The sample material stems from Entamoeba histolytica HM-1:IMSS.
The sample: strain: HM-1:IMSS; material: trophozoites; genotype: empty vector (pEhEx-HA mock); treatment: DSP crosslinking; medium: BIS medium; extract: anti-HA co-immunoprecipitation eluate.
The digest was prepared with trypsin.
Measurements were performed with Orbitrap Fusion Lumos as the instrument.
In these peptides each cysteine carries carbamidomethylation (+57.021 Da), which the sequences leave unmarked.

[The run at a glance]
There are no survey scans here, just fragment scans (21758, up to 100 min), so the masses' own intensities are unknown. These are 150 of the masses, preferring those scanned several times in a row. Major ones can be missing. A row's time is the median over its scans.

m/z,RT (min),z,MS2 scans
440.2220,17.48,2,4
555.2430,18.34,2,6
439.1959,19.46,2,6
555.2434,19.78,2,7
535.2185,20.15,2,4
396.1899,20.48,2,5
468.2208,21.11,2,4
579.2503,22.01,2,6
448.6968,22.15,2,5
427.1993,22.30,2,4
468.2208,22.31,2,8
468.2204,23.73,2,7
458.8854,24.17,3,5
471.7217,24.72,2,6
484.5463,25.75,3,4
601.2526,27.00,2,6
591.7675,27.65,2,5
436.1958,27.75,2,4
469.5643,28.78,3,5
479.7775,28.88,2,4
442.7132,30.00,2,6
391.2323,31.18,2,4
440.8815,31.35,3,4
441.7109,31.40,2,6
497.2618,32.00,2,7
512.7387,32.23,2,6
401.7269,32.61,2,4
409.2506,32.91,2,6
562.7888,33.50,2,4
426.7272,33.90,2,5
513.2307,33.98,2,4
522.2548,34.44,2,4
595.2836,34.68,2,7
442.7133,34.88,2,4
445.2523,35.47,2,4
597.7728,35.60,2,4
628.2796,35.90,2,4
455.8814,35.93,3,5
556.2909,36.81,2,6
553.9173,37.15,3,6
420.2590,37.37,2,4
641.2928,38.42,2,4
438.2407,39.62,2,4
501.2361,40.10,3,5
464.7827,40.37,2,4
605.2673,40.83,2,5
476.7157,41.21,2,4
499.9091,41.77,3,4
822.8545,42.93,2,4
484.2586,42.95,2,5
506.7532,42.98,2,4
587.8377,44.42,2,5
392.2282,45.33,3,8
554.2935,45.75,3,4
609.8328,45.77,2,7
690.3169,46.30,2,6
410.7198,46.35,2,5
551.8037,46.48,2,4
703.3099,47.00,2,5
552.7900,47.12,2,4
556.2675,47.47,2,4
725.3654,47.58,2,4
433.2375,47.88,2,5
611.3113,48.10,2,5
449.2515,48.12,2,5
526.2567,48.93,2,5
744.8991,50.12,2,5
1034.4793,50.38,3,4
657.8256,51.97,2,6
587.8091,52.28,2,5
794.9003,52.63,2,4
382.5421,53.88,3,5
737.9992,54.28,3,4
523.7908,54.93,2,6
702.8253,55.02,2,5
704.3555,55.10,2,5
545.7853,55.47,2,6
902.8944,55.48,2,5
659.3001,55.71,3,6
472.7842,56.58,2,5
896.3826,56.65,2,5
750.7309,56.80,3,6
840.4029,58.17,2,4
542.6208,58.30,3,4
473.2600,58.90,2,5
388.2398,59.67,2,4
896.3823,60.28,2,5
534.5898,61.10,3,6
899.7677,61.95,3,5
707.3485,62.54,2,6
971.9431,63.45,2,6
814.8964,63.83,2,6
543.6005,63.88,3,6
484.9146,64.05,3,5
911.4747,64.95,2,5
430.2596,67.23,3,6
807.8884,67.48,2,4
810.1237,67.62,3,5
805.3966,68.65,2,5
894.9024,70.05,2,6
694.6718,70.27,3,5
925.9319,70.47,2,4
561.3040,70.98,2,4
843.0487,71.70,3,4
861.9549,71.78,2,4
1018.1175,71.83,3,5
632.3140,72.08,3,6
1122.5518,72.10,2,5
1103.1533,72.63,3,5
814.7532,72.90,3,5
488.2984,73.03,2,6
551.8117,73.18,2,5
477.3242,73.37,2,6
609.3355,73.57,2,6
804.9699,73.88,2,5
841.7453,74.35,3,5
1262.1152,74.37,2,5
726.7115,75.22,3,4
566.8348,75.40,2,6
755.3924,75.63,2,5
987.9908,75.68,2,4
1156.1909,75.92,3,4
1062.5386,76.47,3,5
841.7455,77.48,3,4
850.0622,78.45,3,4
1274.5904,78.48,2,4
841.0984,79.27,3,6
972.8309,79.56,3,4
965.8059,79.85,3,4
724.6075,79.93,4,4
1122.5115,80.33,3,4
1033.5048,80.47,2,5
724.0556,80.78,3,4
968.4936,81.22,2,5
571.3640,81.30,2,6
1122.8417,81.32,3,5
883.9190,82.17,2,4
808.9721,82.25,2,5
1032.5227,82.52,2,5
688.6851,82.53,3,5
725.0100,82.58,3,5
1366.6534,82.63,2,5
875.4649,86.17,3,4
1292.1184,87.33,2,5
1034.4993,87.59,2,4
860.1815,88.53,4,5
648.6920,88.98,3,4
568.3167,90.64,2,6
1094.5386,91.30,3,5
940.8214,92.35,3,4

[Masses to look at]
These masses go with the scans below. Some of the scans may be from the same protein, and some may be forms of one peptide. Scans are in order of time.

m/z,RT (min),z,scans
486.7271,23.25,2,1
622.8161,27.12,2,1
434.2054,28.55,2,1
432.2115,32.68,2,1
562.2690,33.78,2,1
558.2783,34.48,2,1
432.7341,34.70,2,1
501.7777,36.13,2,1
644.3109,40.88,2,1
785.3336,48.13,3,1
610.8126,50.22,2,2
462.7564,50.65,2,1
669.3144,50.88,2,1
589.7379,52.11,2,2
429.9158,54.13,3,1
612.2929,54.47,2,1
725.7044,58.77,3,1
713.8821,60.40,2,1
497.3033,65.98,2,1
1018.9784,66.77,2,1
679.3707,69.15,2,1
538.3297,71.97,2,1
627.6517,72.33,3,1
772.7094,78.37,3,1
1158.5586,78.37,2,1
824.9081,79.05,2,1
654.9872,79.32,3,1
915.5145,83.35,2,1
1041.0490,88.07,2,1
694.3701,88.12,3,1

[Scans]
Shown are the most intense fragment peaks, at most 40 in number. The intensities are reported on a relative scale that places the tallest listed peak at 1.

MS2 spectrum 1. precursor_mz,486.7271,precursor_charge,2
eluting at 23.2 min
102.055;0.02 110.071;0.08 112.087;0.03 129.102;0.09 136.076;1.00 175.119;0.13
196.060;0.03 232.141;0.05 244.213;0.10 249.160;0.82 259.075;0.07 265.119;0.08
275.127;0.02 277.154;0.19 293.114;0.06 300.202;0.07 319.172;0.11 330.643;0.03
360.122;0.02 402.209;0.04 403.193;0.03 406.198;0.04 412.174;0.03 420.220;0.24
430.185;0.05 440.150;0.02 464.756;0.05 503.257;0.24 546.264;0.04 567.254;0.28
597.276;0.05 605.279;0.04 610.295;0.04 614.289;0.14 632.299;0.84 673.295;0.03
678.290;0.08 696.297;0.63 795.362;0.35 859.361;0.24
Best candidate: LYEM[Oxidation]TSGR (99%)
Peaks accounted for: {"E immonium": 102.055, "R-NH3 immonium": 112.087, "Y immonium": 136.076, "y1": 175.119, "y2": 232.141, "a2": 249.160, "int. YE-CO": 265.119, "y5-H2O++": 275.127, "b2": 277.154, "int. YE": 293.114, "y3": 319.172, "y4-H2O": 402.209, "y4-NH3": 403.193, "b3": 406.198, "y4": 420.220, "y7++": 430.185, "int. YEM[Oxidation]": 440.150, "y5-CH4SO": 503.257, "y5": 567.254, "y6-CH4SO": 632.299, "y6-H2O": 678.290, "y6": 696.297, "y7-CH4SO": 795.362, "y7": 859.361}

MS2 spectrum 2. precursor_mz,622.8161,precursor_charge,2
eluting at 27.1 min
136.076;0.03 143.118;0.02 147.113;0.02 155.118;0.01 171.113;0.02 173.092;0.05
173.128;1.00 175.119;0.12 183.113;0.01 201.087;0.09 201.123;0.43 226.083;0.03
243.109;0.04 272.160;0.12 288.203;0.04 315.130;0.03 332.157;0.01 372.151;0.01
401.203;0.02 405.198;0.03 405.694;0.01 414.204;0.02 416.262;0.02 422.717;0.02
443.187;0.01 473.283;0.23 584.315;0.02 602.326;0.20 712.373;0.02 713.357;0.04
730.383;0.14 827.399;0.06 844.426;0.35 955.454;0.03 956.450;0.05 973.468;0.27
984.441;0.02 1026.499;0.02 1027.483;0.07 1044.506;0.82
Best candidate: TVAENQEGQIR (99%)
Peaks accounted for: {"int. VA-CO": 143.118, "int. VA": 171.113, "int. AE-CO": 173.092, "a2": 173.128, "y1": 175.119, "b2-H2O": 183.113, "int. AE": 201.087, "b2": 201.123, "int. NQ": 243.109, "b3": 272.160, "y2": 288.203, "int. AEN": 315.130, "int. ENQ": 372.151, "b4": 401.203, "y7-NH3++": 414.204, "y3": 416.262, "y7++": 422.717, "int. AENQ": 443.187, "y4": 473.283, "y5-H2O": 584.315, "y5": 602.326, "y6-H2O": 712.373, "y6-NH3": 713.357, "y6": 730.383, "y7-NH3": 827.399, "y7": 844.426, "y8-H2O": 955.454, "y8-NH3": 956.450, "y8": 973.468, "y9-H2O": 1026.499, "y9-NH3": 1027.483, "y9": 1044.506}

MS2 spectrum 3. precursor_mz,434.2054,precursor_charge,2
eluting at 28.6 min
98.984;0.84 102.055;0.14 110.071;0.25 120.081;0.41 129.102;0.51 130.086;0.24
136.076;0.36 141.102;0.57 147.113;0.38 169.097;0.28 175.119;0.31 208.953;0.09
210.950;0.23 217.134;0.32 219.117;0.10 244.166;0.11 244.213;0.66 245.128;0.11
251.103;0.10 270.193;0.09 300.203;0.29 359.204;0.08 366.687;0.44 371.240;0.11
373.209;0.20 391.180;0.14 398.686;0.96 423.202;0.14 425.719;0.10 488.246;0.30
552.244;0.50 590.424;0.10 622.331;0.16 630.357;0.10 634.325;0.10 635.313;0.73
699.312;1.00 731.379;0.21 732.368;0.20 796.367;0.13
Best candidate: APFEM[Oxidation]TR (99%)
Peaks accounted for: {"E immonium": 102.055, "F immonium": 120.081, "a2": 141.102, "b2": 169.097, "y1": 175.119, "y3-CH4SO": 359.204, "y6-CH4SO++": 366.687, "y6++": 398.686, "y3": 423.202, "y4-CH4SO": 488.246, "y4": 552.244, "y5-CH4SO": 635.313, "y5": 699.312, "y6-CH4SO": 732.368, "y6": 796.367}

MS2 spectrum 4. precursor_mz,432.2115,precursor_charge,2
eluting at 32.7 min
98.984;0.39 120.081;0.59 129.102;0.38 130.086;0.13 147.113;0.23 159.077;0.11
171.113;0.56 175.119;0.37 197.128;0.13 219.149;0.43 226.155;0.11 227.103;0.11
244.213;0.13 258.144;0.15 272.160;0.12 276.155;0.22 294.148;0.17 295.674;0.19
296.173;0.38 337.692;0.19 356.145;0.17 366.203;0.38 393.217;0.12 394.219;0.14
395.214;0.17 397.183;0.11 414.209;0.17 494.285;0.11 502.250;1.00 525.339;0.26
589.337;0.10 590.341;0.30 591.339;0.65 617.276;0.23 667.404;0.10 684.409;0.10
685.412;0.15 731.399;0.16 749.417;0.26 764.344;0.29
Best candidate: VFDPEEK (99%)
Peaks accounted for: {"F immonium": 120.081, "y1-H2O": 129.102, "y1-NH3": 130.086, "y1": 147.113, "a2": 219.149, "y2-H2O": 258.144, "y2": 276.155, "int. PEE": 356.145, "y4": 502.250, "y5": 617.276, "y6": 764.344}

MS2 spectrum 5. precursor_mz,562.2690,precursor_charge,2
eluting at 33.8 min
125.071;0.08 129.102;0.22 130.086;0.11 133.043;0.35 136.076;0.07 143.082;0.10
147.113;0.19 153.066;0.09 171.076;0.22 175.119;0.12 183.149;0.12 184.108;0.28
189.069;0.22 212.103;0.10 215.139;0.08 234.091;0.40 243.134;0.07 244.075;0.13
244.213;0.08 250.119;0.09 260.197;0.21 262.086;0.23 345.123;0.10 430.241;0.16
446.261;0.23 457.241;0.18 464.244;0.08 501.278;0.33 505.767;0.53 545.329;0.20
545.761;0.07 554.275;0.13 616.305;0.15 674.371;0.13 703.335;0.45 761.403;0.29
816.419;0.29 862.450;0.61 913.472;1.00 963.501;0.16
Best candidate: CTTSEVGELK (99%)
Peaks accounted for: {"y1-H2O": 129.102, "y1-NH3": 130.086, "a1": 133.043, "y1": 147.113, "a2": 234.091, "b2-H2O": 244.075, "y2": 260.197, "b2": 262.086, "b3-H2O": 345.123, "y4": 446.261, "y5": 545.329, "y6": 674.371, "y7": 761.403, "y8": 862.450, "y9": 963.501}
Likely also present: NPPLSDAPGTR (2+), giving y1 175.119, b2 212.103, y4 430.241, y5 501.278, y6 616.305, y7 703.335, y8 816.419, y9 913.472

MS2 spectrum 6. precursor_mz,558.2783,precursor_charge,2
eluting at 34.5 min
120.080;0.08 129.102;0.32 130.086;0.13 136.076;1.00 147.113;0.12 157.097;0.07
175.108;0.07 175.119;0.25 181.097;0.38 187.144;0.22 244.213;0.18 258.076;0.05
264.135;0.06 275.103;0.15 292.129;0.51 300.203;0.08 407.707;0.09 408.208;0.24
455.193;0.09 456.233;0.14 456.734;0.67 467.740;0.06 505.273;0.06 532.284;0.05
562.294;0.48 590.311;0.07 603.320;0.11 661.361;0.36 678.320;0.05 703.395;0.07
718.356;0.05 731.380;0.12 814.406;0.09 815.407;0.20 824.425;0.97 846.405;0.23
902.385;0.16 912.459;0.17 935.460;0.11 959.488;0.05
Best candidate: YQYVGTASAR (99%)
Peaks accounted for: {"int. VG-CO": 129.102, "Y immonium": 136.076, "int. VG": 157.097, "y1": 175.119, "a2": 264.135, "b2-NH3": 275.103, "b2": 292.129, "b3": 455.193, "y9-H2O++": 467.740, "y5": 505.273, "y6": 562.294, "y7": 661.361, "y8": 824.425, "y9-NH3": 935.460}

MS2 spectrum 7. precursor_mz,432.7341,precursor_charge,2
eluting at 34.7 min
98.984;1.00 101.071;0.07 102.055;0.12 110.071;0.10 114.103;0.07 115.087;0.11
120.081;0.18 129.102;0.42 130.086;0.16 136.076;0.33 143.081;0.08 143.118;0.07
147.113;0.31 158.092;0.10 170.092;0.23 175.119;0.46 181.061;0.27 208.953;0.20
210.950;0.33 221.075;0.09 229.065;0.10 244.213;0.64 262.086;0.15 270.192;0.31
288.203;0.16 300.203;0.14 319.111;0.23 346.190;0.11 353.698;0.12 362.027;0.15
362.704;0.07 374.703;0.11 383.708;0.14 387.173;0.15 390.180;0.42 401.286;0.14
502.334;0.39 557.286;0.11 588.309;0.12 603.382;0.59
Best candidate: NM[Oxidation]TTLLR (99%)
Peaks accounted for: {"y1-NH3": 158.092, "y1": 175.119, "b2": 262.086, "y2-H2O": 270.192, "y2": 288.203, "y3": 401.286, "y4": 502.334, "y5": 603.382}

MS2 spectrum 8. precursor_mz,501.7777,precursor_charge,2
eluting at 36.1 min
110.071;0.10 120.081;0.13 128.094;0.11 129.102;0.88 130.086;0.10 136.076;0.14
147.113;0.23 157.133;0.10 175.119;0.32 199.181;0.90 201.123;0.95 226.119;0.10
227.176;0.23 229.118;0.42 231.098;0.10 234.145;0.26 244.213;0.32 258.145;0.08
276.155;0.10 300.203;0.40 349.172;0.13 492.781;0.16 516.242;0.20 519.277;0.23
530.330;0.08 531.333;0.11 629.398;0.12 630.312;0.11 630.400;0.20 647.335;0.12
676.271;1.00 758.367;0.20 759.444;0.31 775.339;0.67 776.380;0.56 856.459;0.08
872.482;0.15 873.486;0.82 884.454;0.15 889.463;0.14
Best candidate: LIEQGLDSK (98%)
Peaks accounted for: {"y1-H2O": 129.102, "y1-NH3": 130.086, "y1": 147.113, "a2": 199.181, "b2": 227.176, "y2": 234.145, "y3": 349.172, "y5": 519.277, "y6-NH3": 630.312, "y6": 647.335, "y7-H2O": 758.367, "y7": 776.380, "y8": 889.463}

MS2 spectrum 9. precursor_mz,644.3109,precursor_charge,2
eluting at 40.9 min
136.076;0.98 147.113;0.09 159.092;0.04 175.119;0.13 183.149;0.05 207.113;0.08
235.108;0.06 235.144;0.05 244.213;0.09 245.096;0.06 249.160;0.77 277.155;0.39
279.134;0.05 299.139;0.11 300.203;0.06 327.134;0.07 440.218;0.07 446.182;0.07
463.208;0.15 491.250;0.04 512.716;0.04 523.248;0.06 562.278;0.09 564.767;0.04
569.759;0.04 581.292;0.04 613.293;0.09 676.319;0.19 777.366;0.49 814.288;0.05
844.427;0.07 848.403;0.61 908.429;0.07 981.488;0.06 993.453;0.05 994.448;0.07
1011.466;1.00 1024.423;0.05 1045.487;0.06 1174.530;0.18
Best candidate: IYYATNVCQR (99%)
Peaks accounted for: {"Y immonium": 136.076, "y1": 175.119, "int. YA-CO": 207.113, "int. YA": 235.108, "a2": 249.160, "b2": 277.155, "int. YY-CO": 299.139, "int. YY": 327.134, "b3": 440.218, "y3-NH3": 446.182, "y3": 463.208, "y4": 562.278, "y5": 676.319, "y6": 777.366, "y7": 848.403, "y8-H2O": 993.453, "y8-NH3": 994.448, "y8": 1011.466, "y9": 1174.530}

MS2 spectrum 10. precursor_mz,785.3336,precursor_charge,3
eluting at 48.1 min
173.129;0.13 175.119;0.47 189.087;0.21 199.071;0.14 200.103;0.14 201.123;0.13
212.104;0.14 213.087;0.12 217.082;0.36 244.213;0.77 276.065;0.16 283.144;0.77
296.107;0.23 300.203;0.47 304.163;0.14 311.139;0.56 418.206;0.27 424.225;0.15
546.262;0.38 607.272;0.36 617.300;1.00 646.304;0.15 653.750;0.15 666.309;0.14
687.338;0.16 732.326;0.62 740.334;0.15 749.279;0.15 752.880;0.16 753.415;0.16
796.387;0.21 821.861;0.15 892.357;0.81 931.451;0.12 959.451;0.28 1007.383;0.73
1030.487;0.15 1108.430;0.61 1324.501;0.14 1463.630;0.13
Best candidate: YFIKEDYASETDCDAQNER (99%)
Peaks accounted for: {"y1": 175.119, "int. SE-CO": 189.087, "int. SE-H2O": 199.071, "int. AQ": 200.103, "int. SE": 217.082, "int. DC": 276.065, "a2": 283.144, "y2": 304.163, "b2": 311.139, "y3": 418.206, "b3": 424.225, "y4": 546.262, "y5": 617.300, "y11-H2O++": 653.750, "y6": 732.326, "b6": 796.387, "y7": 892.357, "a7": 931.451, "b7": 959.451, "y8": 1007.383, "b8": 1030.487, "y9": 1108.430, "y11": 1324.501}

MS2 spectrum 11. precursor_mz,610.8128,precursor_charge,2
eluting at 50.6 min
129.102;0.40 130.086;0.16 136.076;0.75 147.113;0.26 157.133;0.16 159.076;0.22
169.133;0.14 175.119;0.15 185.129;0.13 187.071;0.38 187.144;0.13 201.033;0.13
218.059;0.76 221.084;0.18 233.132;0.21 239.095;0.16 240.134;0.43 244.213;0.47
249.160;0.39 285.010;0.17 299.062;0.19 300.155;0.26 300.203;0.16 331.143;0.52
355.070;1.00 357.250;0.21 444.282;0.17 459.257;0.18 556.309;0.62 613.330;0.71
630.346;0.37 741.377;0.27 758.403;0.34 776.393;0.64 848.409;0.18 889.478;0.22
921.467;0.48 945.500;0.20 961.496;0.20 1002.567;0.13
Best candidate: DALYQGESPLK (99%)
Peaks accounted for: {"y1-H2O": 129.102, "y1-NH3": 130.086, "Y immonium": 136.076, "y1": 147.113, "int. AL-CO": 157.133, "a2": 159.076, "int. AL": 185.129, "b2": 187.071, "b3": 300.155, "y3": 357.250, "y4": 444.282, "y6": 630.346, "y7-NH3": 741.377, "y7": 758.403, "y8": 921.467}

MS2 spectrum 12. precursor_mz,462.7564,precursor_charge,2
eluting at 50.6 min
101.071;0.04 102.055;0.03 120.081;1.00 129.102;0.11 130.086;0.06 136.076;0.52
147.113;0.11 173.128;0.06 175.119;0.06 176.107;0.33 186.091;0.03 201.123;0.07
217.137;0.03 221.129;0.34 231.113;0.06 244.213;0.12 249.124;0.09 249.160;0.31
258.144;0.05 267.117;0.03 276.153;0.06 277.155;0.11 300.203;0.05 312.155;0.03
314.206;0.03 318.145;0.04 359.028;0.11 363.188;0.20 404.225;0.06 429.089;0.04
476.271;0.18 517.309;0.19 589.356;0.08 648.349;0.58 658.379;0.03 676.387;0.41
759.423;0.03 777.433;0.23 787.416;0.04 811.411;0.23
Best candidate: FTSILSEK (99%)
Peaks accounted for: {"E immonium": 102.055, "F immonium": 120.081, "y1-H2O": 129.102, "y1-NH3": 130.086, "y1": 147.113, "int. SI-CO": 173.128, "int. SI": 201.123, "a2": 221.129, "b2-H2O": 231.113, "b2": 249.124, "y2-H2O": 258.144, "y2": 276.153, "int. SIL": 314.206, "b3-H2O": 318.145, "y3": 363.188, "y4": 476.271, "y5": 589.356, "y6-H2O": 658.379, "y6": 676.387, "y7-H2O": 759.423, "y7": 777.433}

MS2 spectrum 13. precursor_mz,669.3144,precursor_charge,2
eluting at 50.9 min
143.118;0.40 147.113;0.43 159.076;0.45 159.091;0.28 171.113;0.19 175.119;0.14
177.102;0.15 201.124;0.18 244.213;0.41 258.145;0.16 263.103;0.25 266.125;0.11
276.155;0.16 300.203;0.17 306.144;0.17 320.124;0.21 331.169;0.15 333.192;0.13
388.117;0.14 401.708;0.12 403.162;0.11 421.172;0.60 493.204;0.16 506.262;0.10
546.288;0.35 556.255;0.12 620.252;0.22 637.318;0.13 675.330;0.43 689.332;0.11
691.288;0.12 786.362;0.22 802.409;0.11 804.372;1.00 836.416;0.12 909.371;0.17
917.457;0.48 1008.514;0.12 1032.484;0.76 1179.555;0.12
Best candidate: TGFDIEEGNVEK (99%)
Peaks accounted for: {"y1": 147.113, "b2": 159.076, "y2-H2O": 258.145, "int. FD": 263.103, "y2": 276.155, "b3": 306.144, "int. GFD": 320.124, "b4-H2O": 403.162, "b4": 421.172, "y5": 546.288, "y6": 675.330, "y7-H2O": 786.362, "y7": 804.372, "y8": 917.457, "y9": 1032.484, "y10": 1179.555}

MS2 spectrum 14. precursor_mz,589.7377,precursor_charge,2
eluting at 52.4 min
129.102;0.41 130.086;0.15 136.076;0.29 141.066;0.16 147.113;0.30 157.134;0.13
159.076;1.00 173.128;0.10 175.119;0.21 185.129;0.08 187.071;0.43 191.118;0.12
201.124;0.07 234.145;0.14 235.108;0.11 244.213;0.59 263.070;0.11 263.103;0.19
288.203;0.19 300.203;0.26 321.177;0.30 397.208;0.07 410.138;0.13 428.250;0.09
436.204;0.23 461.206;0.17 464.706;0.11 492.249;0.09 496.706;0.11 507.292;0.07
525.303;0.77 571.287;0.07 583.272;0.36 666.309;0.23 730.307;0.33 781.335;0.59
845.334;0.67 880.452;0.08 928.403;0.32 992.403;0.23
Best candidate: DAFDM[Oxidation]FDSSK (99%)
Peaks accounted for: {"y1-H2O": 129.102, "y1-NH3": 130.086, "y1": 147.113, "a2": 159.076, "b2": 187.071, "y2": 234.145, "int. FD-CO": 235.108, "int. DM[Oxidation]": 263.070, "int. FD": 263.103, "y3": 321.177, "int. FDM[Oxidation]": 410.138, "y4": 436.204, "y8-CH4SO++": 464.706, "y8++": 496.706, "y5": 583.272, "y6-CH4SO": 666.309, "y6": 730.307, "y7-CH4SO": 781.335, "y7": 845.334, "y8-CH4SO": 928.403, "y8": 992.403}

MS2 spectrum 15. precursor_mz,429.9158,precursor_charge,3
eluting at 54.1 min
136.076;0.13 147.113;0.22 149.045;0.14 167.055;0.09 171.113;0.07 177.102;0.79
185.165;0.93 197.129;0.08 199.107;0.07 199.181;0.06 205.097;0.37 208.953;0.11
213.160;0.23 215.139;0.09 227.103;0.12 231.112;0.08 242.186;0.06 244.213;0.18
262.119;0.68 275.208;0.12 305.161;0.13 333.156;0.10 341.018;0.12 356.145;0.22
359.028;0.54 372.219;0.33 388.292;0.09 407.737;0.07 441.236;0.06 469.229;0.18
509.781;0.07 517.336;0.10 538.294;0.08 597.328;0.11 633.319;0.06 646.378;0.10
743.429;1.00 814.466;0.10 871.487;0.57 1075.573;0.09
Best candidate: VLGFGAPEELKK (99%)
Peaks accounted for: {"y1": 147.113, "int. LG": 171.113, "int. GF-CO": 177.102, "a2": 185.165, "int. PE-CO": 199.107, "int. GF": 205.097, "b2": 213.160, "int. PE": 227.103, "a3": 242.186, "int. GFG": 262.119, "y2": 275.208, "int. GFGA": 333.156, "int. PEE": 356.145, "y6++": 372.219, "y3": 388.292, "y7++": 407.737, "int. PEEL": 469.229, "y9++": 509.781, "y4": 517.336, "y10++": 538.294, "int. PEELK": 597.328, "y5": 646.378, "y6": 743.429, "y7": 814.466, "y8": 871.487, "y10": 1075.573}

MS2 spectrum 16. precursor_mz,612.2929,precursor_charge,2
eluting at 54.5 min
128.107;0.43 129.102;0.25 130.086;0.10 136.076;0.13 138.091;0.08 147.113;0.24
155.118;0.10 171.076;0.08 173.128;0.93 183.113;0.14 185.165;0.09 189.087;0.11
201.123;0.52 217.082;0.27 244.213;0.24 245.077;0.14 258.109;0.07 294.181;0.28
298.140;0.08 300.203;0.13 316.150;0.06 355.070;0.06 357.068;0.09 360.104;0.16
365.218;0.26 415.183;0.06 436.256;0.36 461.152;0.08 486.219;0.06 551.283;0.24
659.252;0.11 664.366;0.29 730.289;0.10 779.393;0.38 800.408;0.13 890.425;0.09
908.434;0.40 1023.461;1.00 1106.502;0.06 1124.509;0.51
Best candidate: VTDEDLDAAFK (99%)
Peaks accounted for: {"y1-H2O": 129.102, "y1-NH3": 130.086, "y1": 147.113, "a2": 173.128, "b2-H2O": 183.113, "int. TD-CO": 189.087, "b2": 201.123, "int. TD": 217.082, "int. DE": 245.077, "int. DAA": 258.109, "y2": 294.181, "b3-H2O": 298.140, "b3": 316.150, "int. DED": 360.104, "y3": 365.218, "int. DLDA": 415.183, "y4": 436.256, "int. TDED": 461.152, "y5": 551.283, "y6": 664.366, "y7": 779.393, "y8-H2O": 890.425, "y8": 908.434, "y9": 1023.461, "y10-H2O": 1106.502, "y10": 1124.509}

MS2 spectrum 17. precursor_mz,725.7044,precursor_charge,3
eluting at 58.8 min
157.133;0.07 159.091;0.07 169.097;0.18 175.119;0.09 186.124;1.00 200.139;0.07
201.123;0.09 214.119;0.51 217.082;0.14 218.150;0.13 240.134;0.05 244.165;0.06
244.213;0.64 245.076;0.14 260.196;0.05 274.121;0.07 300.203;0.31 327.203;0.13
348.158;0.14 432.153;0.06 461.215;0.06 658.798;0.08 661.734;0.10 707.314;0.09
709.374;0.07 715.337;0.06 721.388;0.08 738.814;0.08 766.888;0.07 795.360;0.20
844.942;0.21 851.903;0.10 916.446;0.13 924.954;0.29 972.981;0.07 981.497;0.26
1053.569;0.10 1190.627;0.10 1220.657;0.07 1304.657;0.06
Best candidate: NVLCGVDLNHSDIHNNLIK (99%)
Peaks accounted for: {"a2": 186.124, "b2": 214.119, "y4++": 244.165, "y2": 260.196, "int. LC": 274.121, "b3": 327.203, "int. CGVD": 432.153, "y12++": 709.374, "y13++": 766.888, "y15++": 844.942, "y16-NH3++": 916.446, "y16++": 924.954, "y17-NH3++": 972.981, "y17++": 981.497, "y9": 1053.569, "y10": 1190.627, "y11": 1304.657}

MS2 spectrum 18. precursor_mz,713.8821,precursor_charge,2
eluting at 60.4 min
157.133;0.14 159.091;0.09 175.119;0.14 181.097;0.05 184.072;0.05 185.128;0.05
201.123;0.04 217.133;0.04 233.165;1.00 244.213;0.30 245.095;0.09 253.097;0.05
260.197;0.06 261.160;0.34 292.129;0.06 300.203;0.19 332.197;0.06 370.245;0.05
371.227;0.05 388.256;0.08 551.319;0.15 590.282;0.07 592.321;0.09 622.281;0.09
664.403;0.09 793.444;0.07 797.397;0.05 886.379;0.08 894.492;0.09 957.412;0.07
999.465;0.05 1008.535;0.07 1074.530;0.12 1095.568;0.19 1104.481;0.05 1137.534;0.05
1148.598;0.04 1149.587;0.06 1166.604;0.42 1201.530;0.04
Best candidate: FIASNTELYQIK (99%)
Peaks accounted for: {"int. IA-CO": 157.133, "int. IA": 185.128, "a2": 233.165, "y2": 260.197, "b2": 261.160, "int. YQ": 292.129, "b3": 332.197, "y3-H2O": 370.245, "y3-NH3": 371.227, "y3": 388.256, "y4": 551.319, "y5": 664.403, "y6": 793.444, "y7": 894.492, "y8": 1008.535, "y9": 1095.568, "y10-H2O": 1148.598, "y10-NH3": 1149.587, "y10": 1166.604}

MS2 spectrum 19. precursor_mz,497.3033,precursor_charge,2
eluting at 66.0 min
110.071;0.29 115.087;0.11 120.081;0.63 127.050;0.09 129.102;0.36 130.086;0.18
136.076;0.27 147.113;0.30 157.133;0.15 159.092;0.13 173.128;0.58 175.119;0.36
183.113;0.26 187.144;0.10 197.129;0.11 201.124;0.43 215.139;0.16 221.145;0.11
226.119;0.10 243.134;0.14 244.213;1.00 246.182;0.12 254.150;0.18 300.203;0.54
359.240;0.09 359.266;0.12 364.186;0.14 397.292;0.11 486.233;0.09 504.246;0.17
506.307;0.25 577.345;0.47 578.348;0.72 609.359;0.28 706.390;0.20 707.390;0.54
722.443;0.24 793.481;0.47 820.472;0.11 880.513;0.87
Best candidate: ISALSYLVK (99%)
Peaks accounted for: {"y1-H2O": 129.102, "y1-NH3": 130.086, "Y immonium": 136.076, "y1": 147.113, "a2": 173.128, "b2-H2O": 183.113, "b2": 201.124, "y2": 246.182, "b3-H2O": 254.150, "y3": 359.266, "int. LSY": 364.186, "y5": 609.359, "y6": 722.443, "y7": 793.481, "y8": 880.513}
Likely also present: GDLEAFLAR (2+), giving y1 175.119, y3 359.240, y4 506.307, y5 577.345, y6 706.390

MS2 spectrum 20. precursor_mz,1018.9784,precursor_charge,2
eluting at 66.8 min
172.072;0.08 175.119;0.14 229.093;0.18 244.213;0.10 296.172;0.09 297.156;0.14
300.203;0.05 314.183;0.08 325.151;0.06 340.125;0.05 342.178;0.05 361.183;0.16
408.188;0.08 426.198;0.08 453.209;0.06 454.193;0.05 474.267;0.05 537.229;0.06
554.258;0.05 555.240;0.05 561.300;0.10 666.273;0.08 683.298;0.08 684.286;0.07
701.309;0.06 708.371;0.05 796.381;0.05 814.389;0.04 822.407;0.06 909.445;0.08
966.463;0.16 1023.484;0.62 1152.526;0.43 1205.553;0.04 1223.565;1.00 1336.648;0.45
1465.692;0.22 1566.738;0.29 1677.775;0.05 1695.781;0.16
Best candidate: GNGLETEIAEGGSNFSIGER (99%)
Peaks accounted for: {"b2": 172.072, "y1": 175.119, "b3": 229.093, "a4": 314.183, "b4-NH3": 325.151, "b4": 342.178, "y3": 361.183, "b5-H2O": 453.209, "b5-NH3": 454.193, "y4": 474.267, "b6-H2O": 554.258, "b6-NH3": 555.240, "y5": 561.300, "b7-H2O": 683.298, "b7-NH3": 684.286, "b7": 701.309, "y6": 708.371, "b8-H2O": 796.381, "b8": 814.389, "y7": 822.407, "y8": 909.445, "y9": 966.463, "y10": 1023.484, "y11": 1152.526, "y12-H2O": 1205.553, "y12": 1223.565, "y13": 1336.648, "y14": 1465.692, "y15": 1566.738, "y16-H2O": 1677.775, "y16": 1695.781}

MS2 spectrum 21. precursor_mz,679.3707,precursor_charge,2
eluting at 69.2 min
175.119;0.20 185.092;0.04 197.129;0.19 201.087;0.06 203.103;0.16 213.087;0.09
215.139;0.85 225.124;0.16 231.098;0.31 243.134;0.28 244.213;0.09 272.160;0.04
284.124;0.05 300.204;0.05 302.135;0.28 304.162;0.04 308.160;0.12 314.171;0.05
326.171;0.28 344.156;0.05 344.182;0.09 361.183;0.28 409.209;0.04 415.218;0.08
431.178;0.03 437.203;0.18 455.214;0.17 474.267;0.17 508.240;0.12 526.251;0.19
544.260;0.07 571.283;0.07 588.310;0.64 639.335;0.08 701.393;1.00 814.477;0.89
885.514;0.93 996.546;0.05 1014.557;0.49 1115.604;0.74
Best candidate: ELTEALLNIGER (99%)
Peaks accounted for: {"y1": 175.119, "int. EA": 201.087, "int. TE-CO": 203.103, "int. TE-H2O": 213.087, "a2": 215.139, "b2-H2O": 225.124, "int. TE": 231.098, "b2": 243.134, "int. TEA-H2O": 284.124, "int. TEA": 302.135, "y2": 304.162, "int. EAL": 314.171, "b3-H2O": 326.171, "y3-NH3": 344.156, "b3": 344.182, "y3": 361.183, "int. LTEA": 415.218, "b4-H2O": 455.214, "y4": 474.267, "b5-H2O": 526.251, "b5": 544.260, "y5-NH3": 571.283, "y5": 588.310, "b6-H2O": 639.335, "y6": 701.393, "y7": 814.477, "y8": 885.514, "y9-H2O": 996.546, "y9": 1014.557, "y10": 1115.604}

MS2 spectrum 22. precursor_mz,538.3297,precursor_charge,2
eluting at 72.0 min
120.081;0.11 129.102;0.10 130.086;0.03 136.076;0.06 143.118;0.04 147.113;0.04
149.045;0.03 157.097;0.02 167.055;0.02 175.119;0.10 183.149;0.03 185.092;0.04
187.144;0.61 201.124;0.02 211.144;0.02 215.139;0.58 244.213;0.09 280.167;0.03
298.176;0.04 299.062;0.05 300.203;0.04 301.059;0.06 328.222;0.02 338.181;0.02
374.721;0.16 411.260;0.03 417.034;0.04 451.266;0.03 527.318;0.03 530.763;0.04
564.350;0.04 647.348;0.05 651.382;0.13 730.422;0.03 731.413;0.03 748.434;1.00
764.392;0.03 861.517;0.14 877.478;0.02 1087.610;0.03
Best candidate: TLIPSLLYR (99%)
Peaks accounted for: {"Y immonium": 136.076, "int. PS-CO": 157.097, "y1": 175.119, "int. IP-CO": 183.149, "int. PS": 185.092, "a2": 187.144, "int. SL": 201.124, "int. IP": 211.144, "b2": 215.139, "int. IPS-H2O": 280.167, "int. IPS": 298.176, "b3": 328.222, "y2": 338.181, "y6++": 374.721, "int. LIPS": 411.260, "y3": 451.266, "y4": 564.350, "y5": 651.382, "y6-H2O": 730.422, "y6-NH3": 731.413, "y6": 748.434, "y7": 861.517}
Likely also present: VADKIPIINNFLEK (3+), giving y1 147.113, b5 527.318, y6 764.392, y7 877.478, y9 1087.610

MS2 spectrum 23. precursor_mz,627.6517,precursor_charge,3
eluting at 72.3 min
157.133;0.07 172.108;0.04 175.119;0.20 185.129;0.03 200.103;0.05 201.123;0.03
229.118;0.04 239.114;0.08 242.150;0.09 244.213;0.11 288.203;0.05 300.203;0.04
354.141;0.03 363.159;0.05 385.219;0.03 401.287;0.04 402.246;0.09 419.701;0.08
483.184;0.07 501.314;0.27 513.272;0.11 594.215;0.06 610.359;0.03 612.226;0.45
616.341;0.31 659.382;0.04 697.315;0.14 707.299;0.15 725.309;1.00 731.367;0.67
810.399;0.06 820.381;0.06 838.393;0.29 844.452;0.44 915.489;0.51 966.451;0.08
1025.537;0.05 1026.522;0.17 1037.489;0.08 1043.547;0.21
Best candidate: HTDEELIQALDDVNIR (99%)
Peaks accounted for: {"int. AL-CO": 157.133, "int. QA-CO": 172.108, "y1": 175.119, "int. AL": 185.129, "int. QA": 200.103, "int. LD-CO": 201.123, "int. LD": 229.118, "b2": 239.114, "int. IQ": 242.150, "y2": 288.203, "b3": 354.141, "b6++": 363.159, "y3-NH3": 385.219, "y3": 402.246, "b7++": 419.701, "b4": 483.184, "y4": 501.314, "y9-H2O++": 513.272, "b5-H2O": 594.215, "b5": 612.226, "y5": 616.341, "a6": 697.315, "b6-H2O": 707.299, "b6": 725.309, "y6": 731.367, "a7": 810.399, "b7-H2O": 820.381, "b7": 838.393, "y7": 844.452, "y8": 915.489, "b8": 966.451, "y9-H2O": 1025.537, "y9-NH3": 1026.522, "b9": 1037.489, "y9": 1043.547}

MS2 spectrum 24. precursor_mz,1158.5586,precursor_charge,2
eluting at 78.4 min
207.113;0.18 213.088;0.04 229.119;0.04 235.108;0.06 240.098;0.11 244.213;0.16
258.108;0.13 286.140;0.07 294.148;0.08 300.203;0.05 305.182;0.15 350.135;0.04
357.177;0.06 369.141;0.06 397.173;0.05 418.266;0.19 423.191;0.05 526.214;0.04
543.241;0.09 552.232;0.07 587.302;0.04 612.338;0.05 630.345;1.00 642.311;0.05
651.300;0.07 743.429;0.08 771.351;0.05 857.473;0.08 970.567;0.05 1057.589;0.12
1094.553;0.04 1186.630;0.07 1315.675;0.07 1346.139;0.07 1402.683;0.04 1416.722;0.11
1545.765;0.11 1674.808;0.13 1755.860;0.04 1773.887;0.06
Best candidate: GVEQEVEETEESLNIPDIGTK (99%)
Peaks accounted for: {"int. PD": 213.088, "int. VE": 229.119, "int. EQ-H2O": 240.098, "int. EQ": 258.108, "b3": 286.140, "y3": 305.182, "int. VEQ": 357.177, "b4-NH3": 397.173, "y4": 418.266, "b5-NH3": 526.214, "b5": 543.241, "y6-H2O": 612.338, "y6": 630.345, "b6": 642.311, "y7": 743.429, "b7": 771.351, "y8": 857.473, "y10": 1057.589, "y11": 1186.630, "y12": 1315.675, "y13": 1416.722, "y14": 1545.765, "y15": 1674.808, "y16-H2O": 1755.860, "y16": 1773.887}

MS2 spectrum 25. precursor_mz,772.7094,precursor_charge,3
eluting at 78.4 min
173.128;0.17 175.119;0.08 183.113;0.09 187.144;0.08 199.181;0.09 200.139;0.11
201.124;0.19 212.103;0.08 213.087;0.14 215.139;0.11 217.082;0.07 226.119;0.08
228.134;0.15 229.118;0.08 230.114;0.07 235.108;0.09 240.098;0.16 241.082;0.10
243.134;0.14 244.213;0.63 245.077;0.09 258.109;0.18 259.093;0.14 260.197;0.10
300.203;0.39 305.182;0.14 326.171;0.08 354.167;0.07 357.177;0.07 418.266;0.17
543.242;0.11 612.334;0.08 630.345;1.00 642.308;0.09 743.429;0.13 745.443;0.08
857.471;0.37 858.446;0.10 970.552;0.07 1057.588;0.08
Same neutral mass as scan 24, in a different charge state and at about the same time. The peaks in common include scan 24's b5, b6, y3, y4, y6, y7, y8 and y10.
Best candidate: GVEQEVEETEESLNIPDIGTK (90%)
Peaks accounted for: {"y4-NH3++": 201.124, "y3": 305.182, "int. IPD": 326.171, "int. VEQ": 357.177, "y4": 418.266, "b5": 543.242, "y6-H2O": 612.334, "y6": 630.345, "b6": 642.308, "y7": 743.429, "y8": 857.471, "y9": 970.552, "y10": 1057.588}

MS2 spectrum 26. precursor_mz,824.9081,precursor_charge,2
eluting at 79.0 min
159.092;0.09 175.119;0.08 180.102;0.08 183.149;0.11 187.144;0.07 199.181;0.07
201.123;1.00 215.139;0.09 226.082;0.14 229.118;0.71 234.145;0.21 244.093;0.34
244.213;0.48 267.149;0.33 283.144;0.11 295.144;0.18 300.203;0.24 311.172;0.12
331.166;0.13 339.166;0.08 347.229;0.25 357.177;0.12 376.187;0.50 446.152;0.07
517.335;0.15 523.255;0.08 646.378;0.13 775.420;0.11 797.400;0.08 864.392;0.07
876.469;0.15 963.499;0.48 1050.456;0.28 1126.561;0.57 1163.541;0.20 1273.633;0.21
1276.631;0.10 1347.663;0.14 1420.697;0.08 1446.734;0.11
Best candidate: DIFFYSTEEGILSK (99%)
Peaks accounted for: {"a2": 201.123, "b2": 229.118, "y2": 234.145, "int. FF-CO": 267.149, "int. FF": 295.144, "y3": 347.229, "b3": 376.187, "y5": 517.335, "b4": 523.255, "y6": 646.378, "y7": 775.420, "y8": 876.469, "y9": 963.499, "y10": 1126.561, "y11": 1273.633, "y12": 1420.697}
Likely also present: ENIIDQSDIVAIIGETEDDKEK (3+), giving b2 244.093, b3 357.177, y7 864.392, y9 1050.456, y10 1163.541, y11 1276.631, y12 1347.663, y13 1446.734

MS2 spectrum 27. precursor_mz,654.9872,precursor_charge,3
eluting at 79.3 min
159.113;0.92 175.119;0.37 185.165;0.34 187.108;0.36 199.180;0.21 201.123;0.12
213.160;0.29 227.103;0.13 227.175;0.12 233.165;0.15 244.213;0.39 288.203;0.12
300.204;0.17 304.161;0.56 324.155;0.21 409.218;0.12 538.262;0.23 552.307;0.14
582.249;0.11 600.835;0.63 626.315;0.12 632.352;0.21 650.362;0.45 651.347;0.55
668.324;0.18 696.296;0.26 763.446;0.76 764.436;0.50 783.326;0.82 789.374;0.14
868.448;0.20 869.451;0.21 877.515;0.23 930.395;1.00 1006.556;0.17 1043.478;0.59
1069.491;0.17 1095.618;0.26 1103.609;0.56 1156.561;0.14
Best candidate: SVIGTGEYILFSNYDER (99%)
Peaks accounted for: {"a2": 159.113, "y1": 175.119, "int. VI-CO": 185.165, "b2": 187.108, "int. IL-CO": 199.180, "int. VI": 213.160, "int. IL": 227.175, "y2": 304.161, "y4": 582.249, "b7-H2O": 626.315, "y5": 696.296, "y6": 783.326, "b8-H2O": 789.374, "y7": 930.395, "y8": 1043.478, "y9": 1156.561}

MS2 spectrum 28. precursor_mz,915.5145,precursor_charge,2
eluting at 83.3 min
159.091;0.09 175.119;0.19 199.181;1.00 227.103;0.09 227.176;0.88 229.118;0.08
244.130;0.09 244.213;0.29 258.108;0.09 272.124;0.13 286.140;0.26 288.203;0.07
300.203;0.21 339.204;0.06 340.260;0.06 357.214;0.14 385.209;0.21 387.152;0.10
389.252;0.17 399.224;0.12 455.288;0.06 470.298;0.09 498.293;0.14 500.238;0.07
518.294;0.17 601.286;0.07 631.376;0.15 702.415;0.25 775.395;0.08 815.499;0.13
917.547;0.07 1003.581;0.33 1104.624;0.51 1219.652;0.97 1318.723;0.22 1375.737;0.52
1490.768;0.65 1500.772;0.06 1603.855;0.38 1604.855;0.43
Best candidate: IIIDGVDTSTLALETLR (99%)
Peaks accounted for: {"y1": 175.119, "a2": 199.181, "b2": 227.176, "int. ID": 229.118, "int. DGV": 272.124, "int. IDG": 286.140, "y2": 288.203, "b3": 340.260, "int. IDGV": 385.209, "int. DGVD": 387.152, "y3": 389.252, "int. IIDG": 399.224, "b4": 455.288, "y4": 518.294, "y5": 631.376, "y6": 702.415, "y7": 815.499, "y9": 1003.581, "y10": 1104.624, "y11": 1219.652, "y12": 1318.723, "y13": 1375.737, "y14": 1490.768, "y15": 1603.855, "y15 isotope": 1604.855}

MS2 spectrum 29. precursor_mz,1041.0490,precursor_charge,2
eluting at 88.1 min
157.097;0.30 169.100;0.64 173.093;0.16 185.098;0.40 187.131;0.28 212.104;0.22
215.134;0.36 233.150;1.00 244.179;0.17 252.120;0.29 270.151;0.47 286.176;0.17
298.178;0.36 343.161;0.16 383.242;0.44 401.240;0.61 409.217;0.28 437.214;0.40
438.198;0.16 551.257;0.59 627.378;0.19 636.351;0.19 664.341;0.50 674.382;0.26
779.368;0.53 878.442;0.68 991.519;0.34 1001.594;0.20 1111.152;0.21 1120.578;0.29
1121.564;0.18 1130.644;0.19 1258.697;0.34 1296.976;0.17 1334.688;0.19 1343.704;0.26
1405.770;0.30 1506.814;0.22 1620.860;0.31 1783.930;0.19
Best candidate: SPLYNTFQETLLGLDTIR (90%)
Peaks accounted for: {"a2": 157.097, "b3": 298.178, "y6": 674.382, "y9": 1001.594, "y10": 1130.644, "y11": 1258.697, "y12": 1405.770, "y13": 1506.814, "y14": 1620.860, "y15": 1783.930}

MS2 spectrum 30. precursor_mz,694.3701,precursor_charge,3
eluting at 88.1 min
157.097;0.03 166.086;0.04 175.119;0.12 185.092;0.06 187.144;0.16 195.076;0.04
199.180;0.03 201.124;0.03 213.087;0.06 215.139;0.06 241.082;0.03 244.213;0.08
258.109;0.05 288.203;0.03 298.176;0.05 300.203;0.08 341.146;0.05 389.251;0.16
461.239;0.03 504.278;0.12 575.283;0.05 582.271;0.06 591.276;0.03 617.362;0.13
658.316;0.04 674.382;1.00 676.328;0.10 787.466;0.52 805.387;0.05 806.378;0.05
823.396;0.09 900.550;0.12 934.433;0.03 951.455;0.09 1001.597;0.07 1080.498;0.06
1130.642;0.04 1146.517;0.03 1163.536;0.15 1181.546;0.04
Same neutral mass as scan 29, at another charge and at about the same time. The peaks in common include that scan's b3, y6, y9 and y10.
Best candidate: SPLYNTFQETLLGLDTIR (99%)
Peaks accounted for: {"a2": 157.097, "y1": 175.119, "b2": 185.092, "int. TL-CO": 187.144, "int. TL": 215.139, "int. QE": 258.109, "y2": 288.203, "b3": 298.176, "y3": 389.251, "b4": 461.239, "y4": 504.278, "b5": 575.283, "y5": 617.362, "b6-H2O": 658.316, "y6": 674.382, "b6": 676.328, "y7": 787.466, "b7-H2O": 805.387, "b7-NH3": 806.378, "b7": 823.396, "y8": 900.550, "b8-NH3": 934.433, "b8": 951.455, "y9": 1001.597, "b9": 1080.498, "y10": 1130.642, "b10-H2O": 1163.536, "b10": 1181.546}

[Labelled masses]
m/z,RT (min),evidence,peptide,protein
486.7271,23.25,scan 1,LYEM[Oxidation]TSGR,"Multidrug resistance protein, putative (C4M0V2)"
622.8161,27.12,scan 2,TVAENQEGQIR,"Calmodulin, putative (C4LUQ9)"
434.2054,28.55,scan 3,APFEM[Oxidation]TR,ER membrane protein complex subunit 1 (C4LWD8)
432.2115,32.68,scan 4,VFDPEEK,"Calmodulin, putative (C4LUQ9)"
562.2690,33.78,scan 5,CTTSEVGELK,"Calmodulin, putative (C4LUQ9)"
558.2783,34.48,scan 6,YQYVGTASAR,Tetratricopeptide repeat protein (C4M733)
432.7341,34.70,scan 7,NM[Oxidation]TTLLR,Tetratricopeptide repeat protein (C4M733)
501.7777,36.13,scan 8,LIEQGLDSK,"Protein phosphatase, putative (C4LVC9)"
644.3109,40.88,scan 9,IYYATNVCQR,"Multidrug resistance protein, putative (C4M0V2)"
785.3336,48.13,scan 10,YFIKEDYASETDCDAQNER,ER membrane protein complex subunit 1 (C4LWD8)
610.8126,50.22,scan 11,DALYQGESPLK,Tetratricopeptide repeat protein (C4M733)
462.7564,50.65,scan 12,FTSILSEK,"Multidrug resistance protein, putative (C4M0V2)"
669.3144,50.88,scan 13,TGFDIEEGNVEK,"Multidrug resistance protein, putative (C4M0V2)"
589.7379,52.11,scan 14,DAFDM[Oxidation]FDSSK,"Calmodulin, putative (C4LUQ9)"
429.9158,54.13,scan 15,VLGFGAPEELKK,"Multidrug resistance protein, putative (C4M0V2)"
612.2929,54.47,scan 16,VTDEDLDAAFK,"Calmodulin, putative (C4LUQ9)"
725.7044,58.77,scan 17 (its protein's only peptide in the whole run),NVLCGVDLNHSDIHNNLIK,Leucine-rich repeat containing protein (C4LV97) (rests on one peptide)
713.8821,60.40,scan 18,FIASNTELYQIK,ER membrane protein complex subunit 1 (C4LWD8)
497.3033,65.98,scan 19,ISALSYLVK,Tetratricopeptide repeat protein (C4M733)
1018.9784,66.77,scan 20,GNGLETEIAEGGSNFSIGER,"Multidrug resistance protein, putative (C4M0V2)"
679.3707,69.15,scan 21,ELTEALLNIGER,"Calmodulin, putative (C4LUQ9)"
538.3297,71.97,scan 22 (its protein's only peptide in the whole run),TLIPSLLYR,Uncharacterized protein (C4M0L6) (rests on one peptide)
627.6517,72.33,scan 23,HTDEELIQALDDVNIR,"Multidrug resistance protein, putative (C4M0V2)"
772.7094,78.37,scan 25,GVEQEVEETEESLNIPDIGTK,"Protein phosphatase, putative (C4LVC9)"
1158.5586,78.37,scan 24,GVEQEVEETEESLNIPDIGTK,"Protein phosphatase, putative (C4LVC9)"
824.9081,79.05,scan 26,DIFFYSTEEGILSK,ER membrane protein complex subunit 1 (C4LWD8)
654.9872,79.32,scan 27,SVIGTGEYILFSNYDER,ER membrane protein complex subunit 1 (C4LWD8)
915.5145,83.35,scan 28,IIIDGVDTSTLALETLR,"Multidrug resistance protein, putative (C4M0V2)"
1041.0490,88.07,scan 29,SPLYNTFQETLLGLDTIR,"Multidrug resistance protein, putative (C4M0V2)"
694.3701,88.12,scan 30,SPLYNTFQETLLGLDTIR,"Multidrug resistance protein, putative (C4M0V2)"

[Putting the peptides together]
- Scans 1, 9, 12, 13, 15, 20, 23, 28, 29 and 30: 9 peptides of Multidrug resistance protein, putative (EHI_100320, C4M0V2). These scans cover residues 1176-1193, 1201-1208, 1215-1224, 1374-1398, 1425-1440, 1447-1466, 1536-1547 and 1559-1570 of its 1600 residues.
- Scans 2, 4, 5, 14, 16 and 21: 6 peptides of Calmodulin, putative (EHI_023500, C4LUQ9). These scans cover residues 19-28, 48-58, 96-102 and 109-141 of its 153 residues.
- Scans 3, 10, 18, 26 and 27: 5 peptides of ER membrane protein complex subunit 1 (EHI_096250, C4LWD8). These scans cover residues 39-52, 174-192, 252-268, 334-345 and 519-525 of its 622 residues.
- Scans 6, 7, 11 and 19: 4 peptides of Tetratricopeptide repeat protein (EHI_183540, C4M733). These scans cover residues 201-211, 323-332, 359-365 and 414-422 of its 521 residues.
- Scans 8, 24 and 25: 2 peptides of Protein phosphatase, putative (EHI_197120, C4LVC9). These scans cover residues 233-253 and 422-430 of its 617 residues.